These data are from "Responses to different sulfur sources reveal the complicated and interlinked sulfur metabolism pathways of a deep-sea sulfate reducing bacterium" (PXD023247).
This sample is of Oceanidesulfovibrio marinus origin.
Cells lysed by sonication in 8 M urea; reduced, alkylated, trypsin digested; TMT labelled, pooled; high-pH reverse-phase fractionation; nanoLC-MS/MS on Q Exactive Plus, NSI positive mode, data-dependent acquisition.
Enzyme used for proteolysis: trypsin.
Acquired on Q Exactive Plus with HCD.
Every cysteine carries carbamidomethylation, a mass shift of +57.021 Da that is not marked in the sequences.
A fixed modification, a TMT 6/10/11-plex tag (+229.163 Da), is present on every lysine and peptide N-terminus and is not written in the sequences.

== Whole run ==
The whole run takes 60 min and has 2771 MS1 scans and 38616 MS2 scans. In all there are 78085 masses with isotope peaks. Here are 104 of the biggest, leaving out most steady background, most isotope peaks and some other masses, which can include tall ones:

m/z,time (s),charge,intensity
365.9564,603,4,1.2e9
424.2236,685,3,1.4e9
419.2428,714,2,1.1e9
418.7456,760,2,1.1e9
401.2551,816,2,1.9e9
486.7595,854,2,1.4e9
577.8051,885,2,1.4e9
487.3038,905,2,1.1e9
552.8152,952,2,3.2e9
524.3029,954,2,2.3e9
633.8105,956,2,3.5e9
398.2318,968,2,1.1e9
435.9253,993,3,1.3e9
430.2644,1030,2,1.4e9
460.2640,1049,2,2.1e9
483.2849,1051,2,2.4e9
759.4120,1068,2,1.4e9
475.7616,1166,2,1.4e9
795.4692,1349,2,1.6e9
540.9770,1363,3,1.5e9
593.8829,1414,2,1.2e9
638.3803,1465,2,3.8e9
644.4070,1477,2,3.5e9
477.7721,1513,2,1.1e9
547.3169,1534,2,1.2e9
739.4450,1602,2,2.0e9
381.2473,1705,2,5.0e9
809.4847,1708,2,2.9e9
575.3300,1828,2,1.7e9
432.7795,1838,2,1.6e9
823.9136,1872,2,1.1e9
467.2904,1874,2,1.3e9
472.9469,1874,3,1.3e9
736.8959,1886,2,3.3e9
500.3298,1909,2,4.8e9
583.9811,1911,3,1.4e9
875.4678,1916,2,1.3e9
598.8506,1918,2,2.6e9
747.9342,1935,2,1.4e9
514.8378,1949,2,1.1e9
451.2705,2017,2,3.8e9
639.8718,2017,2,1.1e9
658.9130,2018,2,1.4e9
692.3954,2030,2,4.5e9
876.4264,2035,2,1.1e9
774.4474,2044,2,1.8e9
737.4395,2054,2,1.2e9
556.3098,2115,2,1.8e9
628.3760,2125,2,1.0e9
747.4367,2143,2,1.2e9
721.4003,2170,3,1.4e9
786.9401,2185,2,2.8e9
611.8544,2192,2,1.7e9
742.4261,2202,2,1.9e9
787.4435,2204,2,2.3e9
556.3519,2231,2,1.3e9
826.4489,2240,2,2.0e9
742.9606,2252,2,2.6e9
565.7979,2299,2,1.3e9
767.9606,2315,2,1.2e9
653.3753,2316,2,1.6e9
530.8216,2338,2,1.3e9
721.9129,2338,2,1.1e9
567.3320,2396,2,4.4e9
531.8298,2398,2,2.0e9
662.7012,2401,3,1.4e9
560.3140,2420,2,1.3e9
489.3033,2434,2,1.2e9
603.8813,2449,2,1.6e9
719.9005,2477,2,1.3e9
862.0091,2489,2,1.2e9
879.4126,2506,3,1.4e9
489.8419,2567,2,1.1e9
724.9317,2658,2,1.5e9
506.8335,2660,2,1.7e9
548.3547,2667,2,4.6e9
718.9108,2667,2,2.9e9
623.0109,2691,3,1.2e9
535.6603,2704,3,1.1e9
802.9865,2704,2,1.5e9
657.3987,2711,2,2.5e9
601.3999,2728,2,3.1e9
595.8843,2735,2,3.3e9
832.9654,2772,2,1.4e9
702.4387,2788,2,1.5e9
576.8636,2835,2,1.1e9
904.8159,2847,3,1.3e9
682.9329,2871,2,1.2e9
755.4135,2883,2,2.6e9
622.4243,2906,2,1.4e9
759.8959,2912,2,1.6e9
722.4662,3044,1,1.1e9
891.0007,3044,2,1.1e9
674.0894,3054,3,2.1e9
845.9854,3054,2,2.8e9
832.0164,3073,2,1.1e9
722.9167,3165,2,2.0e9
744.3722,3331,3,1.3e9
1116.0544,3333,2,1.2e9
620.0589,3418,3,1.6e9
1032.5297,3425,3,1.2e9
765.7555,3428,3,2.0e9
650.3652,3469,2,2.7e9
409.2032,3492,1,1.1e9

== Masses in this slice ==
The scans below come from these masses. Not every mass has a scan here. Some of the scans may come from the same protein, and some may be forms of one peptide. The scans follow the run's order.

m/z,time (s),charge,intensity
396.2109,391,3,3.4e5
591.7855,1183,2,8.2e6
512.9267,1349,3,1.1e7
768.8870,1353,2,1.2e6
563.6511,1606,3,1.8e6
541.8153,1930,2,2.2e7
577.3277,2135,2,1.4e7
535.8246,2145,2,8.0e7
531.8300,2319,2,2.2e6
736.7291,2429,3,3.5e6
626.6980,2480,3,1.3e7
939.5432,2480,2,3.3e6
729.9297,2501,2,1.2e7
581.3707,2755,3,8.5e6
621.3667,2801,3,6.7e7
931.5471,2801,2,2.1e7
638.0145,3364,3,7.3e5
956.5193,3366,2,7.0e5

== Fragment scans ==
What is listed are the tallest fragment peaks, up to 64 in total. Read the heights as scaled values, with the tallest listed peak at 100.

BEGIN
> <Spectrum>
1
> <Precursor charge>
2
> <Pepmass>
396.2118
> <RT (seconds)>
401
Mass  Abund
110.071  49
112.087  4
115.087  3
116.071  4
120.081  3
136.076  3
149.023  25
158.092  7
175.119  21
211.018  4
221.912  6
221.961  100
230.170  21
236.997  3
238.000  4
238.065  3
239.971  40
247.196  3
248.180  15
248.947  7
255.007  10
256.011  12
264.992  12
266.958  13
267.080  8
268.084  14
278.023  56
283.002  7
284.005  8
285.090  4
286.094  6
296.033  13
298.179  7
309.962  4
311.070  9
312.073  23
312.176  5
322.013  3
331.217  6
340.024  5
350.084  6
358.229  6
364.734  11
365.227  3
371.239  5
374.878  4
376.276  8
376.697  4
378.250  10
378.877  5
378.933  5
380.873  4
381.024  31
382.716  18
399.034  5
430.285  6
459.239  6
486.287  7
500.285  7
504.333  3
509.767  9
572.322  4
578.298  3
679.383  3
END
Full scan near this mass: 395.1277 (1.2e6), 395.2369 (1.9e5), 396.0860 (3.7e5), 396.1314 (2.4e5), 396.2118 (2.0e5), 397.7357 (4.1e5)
Rank 1: no peptide assigned

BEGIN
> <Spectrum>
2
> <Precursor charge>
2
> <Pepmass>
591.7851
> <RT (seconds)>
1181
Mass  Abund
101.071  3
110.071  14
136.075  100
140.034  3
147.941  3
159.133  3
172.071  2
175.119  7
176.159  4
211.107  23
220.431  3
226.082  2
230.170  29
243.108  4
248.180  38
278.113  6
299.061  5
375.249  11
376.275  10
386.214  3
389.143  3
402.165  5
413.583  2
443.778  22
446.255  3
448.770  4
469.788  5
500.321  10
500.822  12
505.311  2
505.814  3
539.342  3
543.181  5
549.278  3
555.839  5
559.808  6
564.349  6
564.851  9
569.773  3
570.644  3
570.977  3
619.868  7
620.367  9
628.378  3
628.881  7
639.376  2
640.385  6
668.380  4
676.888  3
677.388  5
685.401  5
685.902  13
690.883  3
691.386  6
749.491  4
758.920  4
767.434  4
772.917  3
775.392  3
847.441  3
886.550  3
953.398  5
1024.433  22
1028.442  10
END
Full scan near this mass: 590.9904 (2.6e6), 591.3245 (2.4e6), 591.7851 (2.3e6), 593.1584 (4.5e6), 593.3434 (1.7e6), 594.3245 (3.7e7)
Rank 1: no confident match

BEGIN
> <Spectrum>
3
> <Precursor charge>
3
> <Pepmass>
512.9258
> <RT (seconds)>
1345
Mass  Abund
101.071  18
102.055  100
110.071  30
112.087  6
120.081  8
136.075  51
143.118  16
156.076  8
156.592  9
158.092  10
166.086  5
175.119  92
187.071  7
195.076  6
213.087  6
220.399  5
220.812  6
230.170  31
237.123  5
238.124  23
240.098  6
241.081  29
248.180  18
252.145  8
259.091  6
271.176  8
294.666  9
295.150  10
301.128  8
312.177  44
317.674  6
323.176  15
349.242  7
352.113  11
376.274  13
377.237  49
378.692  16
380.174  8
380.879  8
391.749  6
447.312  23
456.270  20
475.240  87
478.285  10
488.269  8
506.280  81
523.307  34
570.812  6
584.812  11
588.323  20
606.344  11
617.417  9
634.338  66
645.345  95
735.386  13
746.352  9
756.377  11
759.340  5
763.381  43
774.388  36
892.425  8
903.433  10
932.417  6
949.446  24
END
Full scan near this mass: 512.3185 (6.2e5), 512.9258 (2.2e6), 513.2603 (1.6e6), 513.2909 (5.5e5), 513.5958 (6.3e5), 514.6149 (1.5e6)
Rank 1: FEQEEGLYHR [0.99]
Source protein: O-antigen ligase family protein (E8L03_20195, A0ABX6NN92)
Assigned peaks: imm Q 101.071, imm E 102.055, imm H 110.071, imm R-NH3 112.087, imm F 120.081, imm Y 136.075, y(2)²⁺ 156.592, y(1)-NH3 158.092, y(1) 175.119, int(EG) 187.071, cleaved tag 230.170, y(3)²⁺ 238.124, int(EE-H2O) 241.081, int(EE) 259.091, y(4)²⁺ 294.666, y(2)-NH3 295.150, int(YH) 301.128, y(2) 312.177, y(5)²⁺ 323.176, a(1) 349.242, b(1) 377.237, y(6)-H2O²⁺ 378.692, y(3) 475.240, a(2) 478.285, b(2)-H2O 488.269, b(2) 506.280, y(4) 588.323, a(3) 606.344, b(3) 634.338, y(5) 645.345, a(4) 735.386, b(4)-NH3 746.352, y(6)-H2O 756.377, b(4) 763.381, y(6) 774.388, b(5) 892.425, y(7) 903.433, b(6)-NH3 932.417, b(6) 949.446

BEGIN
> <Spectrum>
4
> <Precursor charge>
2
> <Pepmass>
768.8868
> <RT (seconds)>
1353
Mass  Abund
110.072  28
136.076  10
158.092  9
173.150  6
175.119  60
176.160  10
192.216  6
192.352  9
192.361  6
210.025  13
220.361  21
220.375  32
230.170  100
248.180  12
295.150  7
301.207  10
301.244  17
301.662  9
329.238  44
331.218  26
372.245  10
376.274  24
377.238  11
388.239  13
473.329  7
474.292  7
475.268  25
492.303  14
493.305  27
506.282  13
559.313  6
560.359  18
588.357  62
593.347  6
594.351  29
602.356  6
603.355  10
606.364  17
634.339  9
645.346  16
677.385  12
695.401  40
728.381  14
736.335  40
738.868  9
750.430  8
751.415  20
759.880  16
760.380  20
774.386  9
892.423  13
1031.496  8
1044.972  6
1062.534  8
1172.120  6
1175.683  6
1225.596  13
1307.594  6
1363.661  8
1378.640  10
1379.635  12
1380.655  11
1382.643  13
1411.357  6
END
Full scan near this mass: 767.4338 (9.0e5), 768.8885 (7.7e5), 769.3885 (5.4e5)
The same neutral mass as scan 3, in a different charge state and at about the same time. Shared peaks include scan 3's b(1), b(2), b(3), b(5), y(1), y(5) and y(6).
Rank 1: FEQEEGLYHR [0.99]
Source protein: O-antigen ligase family protein (E8L03_20195, A0ABX6NN92)
Assigned peaks: imm H 110.072, imm Y 136.076, y(1)-NH3 158.092, y(1) 175.119, cleaved tag 230.170, y(2)-NH3 295.150, b(1) 377.238, b(2) 506.282, b(3) 634.339, y(5) 645.346, precursor-H2O²⁺ 759.880, precursor-NH3²⁺ 760.380, y(6) 774.386, b(5) 892.423, y(8) 1031.496, b(7) 1062.534, b(8) 1225.596

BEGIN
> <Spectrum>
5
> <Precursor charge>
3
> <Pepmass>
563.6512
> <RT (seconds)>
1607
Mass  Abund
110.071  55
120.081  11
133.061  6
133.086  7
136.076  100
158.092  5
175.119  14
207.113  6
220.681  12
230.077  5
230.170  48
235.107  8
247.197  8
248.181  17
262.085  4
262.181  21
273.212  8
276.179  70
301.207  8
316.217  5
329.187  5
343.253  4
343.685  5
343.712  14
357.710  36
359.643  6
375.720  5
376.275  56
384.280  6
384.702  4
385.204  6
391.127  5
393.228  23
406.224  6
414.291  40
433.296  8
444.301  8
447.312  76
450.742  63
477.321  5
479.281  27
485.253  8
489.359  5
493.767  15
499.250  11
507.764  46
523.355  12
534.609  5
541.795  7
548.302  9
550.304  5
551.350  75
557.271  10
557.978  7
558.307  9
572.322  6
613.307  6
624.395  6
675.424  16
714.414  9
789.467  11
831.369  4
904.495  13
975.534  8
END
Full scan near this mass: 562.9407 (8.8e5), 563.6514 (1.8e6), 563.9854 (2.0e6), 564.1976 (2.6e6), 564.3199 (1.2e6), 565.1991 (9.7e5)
Rank 1: ALHYADNLDAK [0.99]
Source protein: HD domain-containing protein (E8L03_05645, A0ABX6NDX7)
Assigned peaks: imm H 110.071, imm Y 136.076, int(YA-CO) 207.113, int(DN) 230.077, cleaved tag 230.170, int(YA) 235.107, a(1) 273.212, b(3)²⁺ 276.179, b(1) 301.207, b(4)²⁺ 357.710, y(1) 376.275, b(5)²⁺ 393.228, b(2) 414.291, y(2) 447.312, b(6)²⁺ 450.742, int(LHYA) 485.253, b(7)-NH3²⁺ 499.250, b(7)²⁺ 507.764, a(3) 523.355, b(3) 551.350, precursor-NH3³⁺ 557.978, b(9)-NH3²⁺ 613.307, y(4) 675.424, b(4) 714.414, y(5) 789.467, y(6) 904.495, y(7) 975.534

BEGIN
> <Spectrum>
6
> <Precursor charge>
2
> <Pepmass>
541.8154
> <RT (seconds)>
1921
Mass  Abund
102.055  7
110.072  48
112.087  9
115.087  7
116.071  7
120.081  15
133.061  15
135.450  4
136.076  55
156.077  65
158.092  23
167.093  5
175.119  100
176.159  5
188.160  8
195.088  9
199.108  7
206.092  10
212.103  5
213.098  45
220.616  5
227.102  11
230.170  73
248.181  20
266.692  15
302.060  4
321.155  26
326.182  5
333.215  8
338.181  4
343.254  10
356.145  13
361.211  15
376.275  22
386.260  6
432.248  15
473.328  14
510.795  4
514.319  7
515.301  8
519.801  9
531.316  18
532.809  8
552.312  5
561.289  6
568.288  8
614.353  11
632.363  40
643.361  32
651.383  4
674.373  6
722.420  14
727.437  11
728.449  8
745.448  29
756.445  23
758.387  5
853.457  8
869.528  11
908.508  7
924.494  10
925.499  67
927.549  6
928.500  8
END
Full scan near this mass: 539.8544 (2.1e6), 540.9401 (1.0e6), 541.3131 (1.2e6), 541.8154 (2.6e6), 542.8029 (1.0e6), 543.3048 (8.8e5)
Rank 1: MAVTLYR [0.99]
Source protein: ABC transporter substrate-binding protein (E8L03_20535, A0ABX6NNF5)
Assigned peaks: imm R-NH3 112.087, imm Y 136.076, y(1)-NH3 158.092, y(1) 175.119, cleaved tag 230.170, y(2)-NH3 321.155, a(1) 333.215, y(2) 338.181, b(1) 361.211, b(2) 432.248, b(3) 531.316, precursor-H2O²⁺ 532.809, y(4) 552.312, b(4)-H2O 614.353, b(4) 632.363, y(5) 651.383, y(6) 722.420, b(5)-H2O 727.437, b(5) 745.448, b(6) 908.508

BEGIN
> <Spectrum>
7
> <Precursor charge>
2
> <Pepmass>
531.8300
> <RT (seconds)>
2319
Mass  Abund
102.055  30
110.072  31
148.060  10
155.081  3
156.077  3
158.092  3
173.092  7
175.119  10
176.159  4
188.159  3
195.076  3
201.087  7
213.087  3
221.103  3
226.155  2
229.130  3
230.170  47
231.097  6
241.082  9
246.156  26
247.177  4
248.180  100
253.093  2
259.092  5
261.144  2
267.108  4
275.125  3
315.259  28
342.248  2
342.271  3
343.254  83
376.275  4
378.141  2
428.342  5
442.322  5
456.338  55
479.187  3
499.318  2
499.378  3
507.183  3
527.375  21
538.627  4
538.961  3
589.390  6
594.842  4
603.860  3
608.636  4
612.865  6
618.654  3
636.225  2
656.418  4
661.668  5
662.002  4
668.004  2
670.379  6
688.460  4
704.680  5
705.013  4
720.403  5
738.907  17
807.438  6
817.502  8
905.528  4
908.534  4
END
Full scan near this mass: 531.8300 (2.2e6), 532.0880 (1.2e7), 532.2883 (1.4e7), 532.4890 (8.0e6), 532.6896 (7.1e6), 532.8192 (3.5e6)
Rank 1: LVFVEAR [0.99]
Source protein: HD domain-containing protein (E8L03_05645, A0ABX6NDX7)
Assigned peaks: imm E 102.055, y(1)-NH3 158.092, y(1) 175.119, y(2)-NH3 229.130, cleaved tag 230.170, y(2) 246.156, a(1) 315.259, b(1) 343.254, b(2) 442.322, b(3) 589.390, b(4) 688.460, y(6) 720.403, b(5) 817.502

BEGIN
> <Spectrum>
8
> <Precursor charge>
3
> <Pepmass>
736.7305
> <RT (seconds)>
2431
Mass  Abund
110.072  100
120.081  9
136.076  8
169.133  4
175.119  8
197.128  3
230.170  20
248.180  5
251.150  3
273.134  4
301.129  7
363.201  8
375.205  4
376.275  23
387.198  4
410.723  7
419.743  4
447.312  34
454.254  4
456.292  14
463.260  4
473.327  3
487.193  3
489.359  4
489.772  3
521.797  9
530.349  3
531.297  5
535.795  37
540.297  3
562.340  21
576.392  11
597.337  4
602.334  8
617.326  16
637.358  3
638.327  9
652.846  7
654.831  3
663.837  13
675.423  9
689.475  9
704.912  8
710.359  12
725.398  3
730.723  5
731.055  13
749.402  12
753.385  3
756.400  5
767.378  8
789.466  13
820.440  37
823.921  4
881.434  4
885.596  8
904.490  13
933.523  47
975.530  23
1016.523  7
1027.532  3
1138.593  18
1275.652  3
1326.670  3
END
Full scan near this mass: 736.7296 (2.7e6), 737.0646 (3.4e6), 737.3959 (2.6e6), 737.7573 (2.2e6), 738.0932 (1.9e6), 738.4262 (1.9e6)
Relative to scan 5, this peptide measures about 519.24 Da heavier. Shared peaks include that scan's y(1), y(2), y(4), y(5), y(6) and y(7). Shifted by that mass, divided by the ion's charge: scan 5's b(1) to 820.440 (b(6) here), b(2) to 933.523 (b(7) here), b(3)²⁺ to 535.795 (b(8)²⁺ here), b(4)²⁺ to 617.326 (b(9)²⁺ here), b(5)²⁺ to 652.846 (b(10)²⁺ here).
Rank 1: TAEAFALHYADNLDAK [0.99]
Source protein: HD domain-containing protein (E8L03_05645, A0ABX6NDX7)
Assigned peaks: imm H 110.072, imm F 120.081, imm Y 136.076, cleaved tag 230.170, int(LH) 251.150, int(HY-CO) 273.134, int(HY) 301.129, y(1) 376.275, y(2) 447.312, int(HYAD) 487.193, b(3) 531.297, b(8)²⁺ 535.795, y(3) 562.340, b(4) 602.334, b(9)²⁺ 617.326, y(9)²⁺ 638.327, b(10)²⁺ 652.846, y(4) 675.423, b(11)²⁺ 710.359, precursor-H2O³⁺ 730.723, precursor-NH3³⁺ 731.055, b(5) 749.402, b(12)²⁺ 767.378, y(5) 789.466, b(6) 820.440, b(13)²⁺ 823.921, b(14)²⁺ 881.434, y(6) 904.490, b(7) 933.523, y(7) 975.530, y(8) 1138.593, y(9) 1275.652

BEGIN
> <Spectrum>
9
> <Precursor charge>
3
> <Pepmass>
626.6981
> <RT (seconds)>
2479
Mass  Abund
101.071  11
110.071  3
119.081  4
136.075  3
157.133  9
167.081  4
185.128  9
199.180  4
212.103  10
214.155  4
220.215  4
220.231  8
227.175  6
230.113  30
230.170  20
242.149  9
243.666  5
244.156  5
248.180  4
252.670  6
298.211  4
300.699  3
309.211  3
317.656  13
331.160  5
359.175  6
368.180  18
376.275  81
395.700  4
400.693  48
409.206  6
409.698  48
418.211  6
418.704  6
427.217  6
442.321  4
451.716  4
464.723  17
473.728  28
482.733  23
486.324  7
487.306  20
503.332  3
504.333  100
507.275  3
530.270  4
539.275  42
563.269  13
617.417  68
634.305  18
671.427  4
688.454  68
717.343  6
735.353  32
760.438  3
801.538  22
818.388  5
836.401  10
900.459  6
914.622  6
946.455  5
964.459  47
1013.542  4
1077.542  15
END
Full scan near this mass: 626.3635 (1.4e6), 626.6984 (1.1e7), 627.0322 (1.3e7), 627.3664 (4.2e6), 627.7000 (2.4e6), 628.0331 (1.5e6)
Rank 1: AM[Oxidation]DATTQLLALQK [0.99]
Source protein: ABC transporter substrate-binding protein (E8L03_20535, A0ABX6NNF5)
Assigned peaks: imm Q 101.071, int(LA-CO) 157.133, int(LA) 185.128, int(LL-CO) 199.180, int(TQ-H2O) 212.103, int(QL-CO) 214.155, int(LL) 227.175, int(TQ) 230.113, cleaved tag 230.170, int(QL) 242.149, y(2)-NH3²⁺ 244.156, y(2)²⁺ 252.670, int(LLA) 298.211, y(3)-NH3²⁺ 300.699, y(3)²⁺ 309.211, int(TTQ) 331.160, y(1) 376.275, y(2)-H2O 486.324, y(2)-NH3 487.306, y(2) 504.333, b(3) 563.269, y(3) 617.417, b(4) 634.305, y(4)-NH3 671.427, y(4) 688.454, b(5)-H2O 717.343, b(5) 735.353, y(5) 801.538, b(6)-H2O 818.388, b(6) 836.401, b(7)-CH4SO 900.459, y(6) 914.622, b(7)-H2O 946.455, b(7) 964.459, b(8)-CH4SO 1013.542, b(8) 1077.542

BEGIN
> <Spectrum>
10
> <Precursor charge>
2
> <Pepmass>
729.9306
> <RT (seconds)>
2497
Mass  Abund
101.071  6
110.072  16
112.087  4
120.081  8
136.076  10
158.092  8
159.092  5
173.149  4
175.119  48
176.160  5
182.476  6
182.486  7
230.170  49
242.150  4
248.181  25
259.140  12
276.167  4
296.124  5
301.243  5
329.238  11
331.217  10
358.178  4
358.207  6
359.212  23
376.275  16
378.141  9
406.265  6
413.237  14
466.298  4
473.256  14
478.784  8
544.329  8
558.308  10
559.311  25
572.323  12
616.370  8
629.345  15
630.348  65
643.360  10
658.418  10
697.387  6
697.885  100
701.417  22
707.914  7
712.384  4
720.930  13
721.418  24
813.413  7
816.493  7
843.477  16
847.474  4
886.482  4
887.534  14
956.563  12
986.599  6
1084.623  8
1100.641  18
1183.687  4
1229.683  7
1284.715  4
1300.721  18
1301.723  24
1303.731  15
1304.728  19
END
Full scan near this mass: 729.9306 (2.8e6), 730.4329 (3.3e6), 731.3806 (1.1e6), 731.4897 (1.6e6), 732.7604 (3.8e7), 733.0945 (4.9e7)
Rank 1: ENVASLLQVTR [0.99]
Source protein: HAMP domain-containing protein (E8L03_08510, A0ABX6NED8)
Assigned peaks: imm Q 101.071, imm R-NH3 112.087, y(1)-NH3 158.092, y(1) 175.119, cleaved tag 230.170, y(2)-NH3 259.140, y(2) 276.167, a(1) 331.217, y(3)-NH3 358.207, b(1) 359.212, b(2) 473.256, a(3) 544.329, b(3) 572.323, b(4) 643.360, b(5)-H2O 712.384, precursor-NH3²⁺ 721.418, y(7) 816.493, b(6) 843.477, y(8) 887.534, b(7) 956.563, y(9) 986.599, b(8) 1084.623, y(10) 1100.641, b(9) 1183.687

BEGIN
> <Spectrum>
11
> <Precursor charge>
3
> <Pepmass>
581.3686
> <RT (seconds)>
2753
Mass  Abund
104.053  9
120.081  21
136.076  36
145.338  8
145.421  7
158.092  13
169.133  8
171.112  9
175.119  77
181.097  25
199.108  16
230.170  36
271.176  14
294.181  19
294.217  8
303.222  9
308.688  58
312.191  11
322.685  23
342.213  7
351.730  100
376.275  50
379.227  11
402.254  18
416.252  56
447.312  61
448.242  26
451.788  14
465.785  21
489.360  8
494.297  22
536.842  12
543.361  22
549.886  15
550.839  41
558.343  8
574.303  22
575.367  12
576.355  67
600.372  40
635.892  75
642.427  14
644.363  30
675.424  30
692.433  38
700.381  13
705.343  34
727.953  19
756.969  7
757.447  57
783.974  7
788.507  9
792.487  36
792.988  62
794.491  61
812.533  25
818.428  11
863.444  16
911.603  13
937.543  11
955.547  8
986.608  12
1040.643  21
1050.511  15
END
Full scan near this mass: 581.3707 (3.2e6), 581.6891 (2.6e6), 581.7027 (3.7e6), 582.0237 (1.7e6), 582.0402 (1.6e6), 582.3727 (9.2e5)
Rank 1: KDEVGLVALALR [0.99]
Source protein: HAMP domain-containing protein (E8L03_08510, A0ABX6NED8)
Assigned peaks: y(1)-NH3 158.092, y(1) 175.119, cleaved tag 230.170, y(2)-NH3 271.176, b(1)²⁺ 294.217, y(3)-NH3 342.213, b(2)²⁺ 351.730, b(3)²⁺ 416.252, b(4)²⁺ 465.785, b(5)²⁺ 494.297, y(5) 543.361, b(6)²⁺ 550.839, precursor-H2O³⁺ 575.367, b(7)²⁺ 600.372, b(8)²⁺ 635.892, y(6) 642.427, b(9)²⁺ 692.433, b(10)²⁺ 727.953, y(8) 812.533, y(9) 911.603, y(10) 1040.643

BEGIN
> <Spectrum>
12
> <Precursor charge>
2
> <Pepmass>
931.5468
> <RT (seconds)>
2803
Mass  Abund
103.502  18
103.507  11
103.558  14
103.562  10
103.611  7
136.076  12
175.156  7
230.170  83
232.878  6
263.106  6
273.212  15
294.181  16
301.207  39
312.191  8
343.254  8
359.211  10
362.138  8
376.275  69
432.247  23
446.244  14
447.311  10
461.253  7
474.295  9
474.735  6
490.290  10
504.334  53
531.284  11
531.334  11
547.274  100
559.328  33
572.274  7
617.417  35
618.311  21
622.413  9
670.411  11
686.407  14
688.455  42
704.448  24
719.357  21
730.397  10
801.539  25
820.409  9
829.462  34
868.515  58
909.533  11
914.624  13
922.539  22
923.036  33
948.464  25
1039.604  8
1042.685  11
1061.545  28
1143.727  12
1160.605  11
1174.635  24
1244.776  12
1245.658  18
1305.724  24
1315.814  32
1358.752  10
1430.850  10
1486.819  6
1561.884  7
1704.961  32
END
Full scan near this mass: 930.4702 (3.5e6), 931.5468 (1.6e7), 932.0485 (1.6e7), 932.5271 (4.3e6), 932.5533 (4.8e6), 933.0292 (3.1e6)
Relative to scan 9, the neutral mass is about 15.99 Da lighter. Shared peaks include scan 9's y(1), y(2), y(3), y(4), y(5) and y(6). Moved by the same mass: scan 9's b(3) to 547.274, b(4) to 618.311, b(5) to 719.357, b(6) to 820.409, b(7) to 948.464.
Rank 1: AMDATTQLLALQK [0.99]
Source protein: ABC transporter substrate-binding protein (E8L03_20535, A0ABX6NNF5)
Assigned peaks: cleaved tag 230.170, a(1) 273.212, b(1) 301.207, y(1) 376.275, b(2) 432.247, y(2) 504.334, b(3) 547.274, y(3) 617.417, b(4) 618.311, y(4) 688.455, b(5) 719.357, y(5) 801.539, b(6) 820.409, y(6) 914.624, precursor-H2O²⁺ 922.539, precursor-NH3²⁺ 923.036, b(7) 948.464, y(7) 1042.685, b(8) 1061.545, y(8) 1143.727, b(9) 1174.635, y(9) 1244.776, b(10) 1245.658, y(10) 1315.814, b(11) 1358.752, y(11) 1430.850, b(12) 1486.819, y(12) 1561.884

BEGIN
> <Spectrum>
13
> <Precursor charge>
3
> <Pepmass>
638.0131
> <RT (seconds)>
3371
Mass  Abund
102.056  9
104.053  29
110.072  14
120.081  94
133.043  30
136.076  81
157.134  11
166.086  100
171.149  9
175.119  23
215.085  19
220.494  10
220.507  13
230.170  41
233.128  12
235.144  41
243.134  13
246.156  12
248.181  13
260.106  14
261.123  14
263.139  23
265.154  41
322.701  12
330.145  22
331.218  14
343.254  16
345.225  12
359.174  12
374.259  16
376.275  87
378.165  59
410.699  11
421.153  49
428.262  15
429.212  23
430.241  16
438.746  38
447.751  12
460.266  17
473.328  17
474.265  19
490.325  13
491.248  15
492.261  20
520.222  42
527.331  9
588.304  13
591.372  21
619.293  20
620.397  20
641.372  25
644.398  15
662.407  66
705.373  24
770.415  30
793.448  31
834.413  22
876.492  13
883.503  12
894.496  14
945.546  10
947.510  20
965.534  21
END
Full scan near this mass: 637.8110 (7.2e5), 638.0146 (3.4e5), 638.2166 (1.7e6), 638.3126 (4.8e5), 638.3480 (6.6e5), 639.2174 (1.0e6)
Rank 1: LFTAMTALENVM[Oxidation]VAR [0.99]
Source protein: ABC transporter ATP-binding protein (E8L03_13480, A0ABX6NGW8)
Assigned peaks: imm E 102.056, imm M 104.053, imm F 120.081, y(1) 175.119, cleaved tag 230.170, y(2) 246.156, b(1) 343.254, y(3) 345.225, y(4)-CH4SO 428.262, b(2) 490.325, y(4) 492.261, y(5)-CH4SO 527.331, b(3) 591.372, y(6)-CH4SO 641.372, b(4)-H2O 644.398, b(4) 662.407, y(6) 705.373, y(7)-CH4SO 770.415, b(5) 793.448, y(7) 834.413, b(6)-H2O 876.492, y(8)-CH4SO 883.503, b(6) 894.496, b(7) 965.534

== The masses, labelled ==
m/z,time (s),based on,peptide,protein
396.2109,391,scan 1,not assigned,-
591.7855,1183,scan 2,not assigned,-
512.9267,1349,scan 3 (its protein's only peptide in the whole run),FEQEEGLYHR,O-antigen ligase family protein (A0ABX6NN92) (rests on one peptide)
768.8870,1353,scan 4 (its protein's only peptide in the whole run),FEQEEGLYHR,O-antigen ligase family protein (A0ABX6NN92) (rests on one peptide)
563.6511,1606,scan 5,ALHYADNLDAK,HD domain-containing protein (A0ABX6NDX7)
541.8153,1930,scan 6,MAVTLYR,ABC transporter substrate-binding protein (A0ABX6NNF5)
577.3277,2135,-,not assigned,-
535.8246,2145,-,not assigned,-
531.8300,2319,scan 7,LVFVEAR,HD domain-containing protein (A0ABX6NDX7)
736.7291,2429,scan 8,TAEAFALHYADNLDAK,HD domain-containing protein (A0ABX6NDX7)
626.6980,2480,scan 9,AM[Oxidation]DATTQLLALQK,ABC transporter substrate-binding protein (A0ABX6NNF5)
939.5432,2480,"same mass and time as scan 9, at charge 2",AM[Oxidation]DATTQLLALQK,ABC transporter substrate-binding protein (A0ABX6NNF5)
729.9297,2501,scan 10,ENVASLLQVTR,HAMP domain-containing protein (A0ABX6NED8)
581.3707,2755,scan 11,KDEVGLVALALR,HAMP domain-containing protein (A0ABX6NED8)
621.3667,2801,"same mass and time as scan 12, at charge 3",AMDATTQLLALQK,ABC transporter substrate-binding protein (A0ABX6NNF5)
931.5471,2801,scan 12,AMDATTQLLALQK,ABC transporter substrate-binding protein (A0ABX6NNF5)
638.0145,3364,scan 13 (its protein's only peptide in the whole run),LFTAMTALENVM[Oxidation]VAR,ABC transporter ATP-binding protein (A0ABX6NGW8) (rests on one peptide)
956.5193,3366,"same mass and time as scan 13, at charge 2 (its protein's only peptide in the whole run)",LFTAMTALENVM[Oxidation]VAR,ABC transporter ATP-binding protein (A0ABX6NGW8) (rests on one peptide)

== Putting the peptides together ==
- Scans 5, 7 and 8: 3 peptides of HD domain-containing protein (E8L03_05645, A0ABX6NDX7). These scans cover residues 79-85 and 296-311 of its 383 residues.
- Scans 6, 9 and 12: 2 peptides of ABC transporter substrate-binding protein (E8L03_20535, A0ABX6NNF5). These scans cover residues 218-230 and 373-379 of its 402 residues.
- Scans 10 and 11: 2 peptides of HAMP domain-containing protein (E8L03_08510, A0ABX6NED8). These scans cover residues 397-408 and 416-426 of its 1150 residues.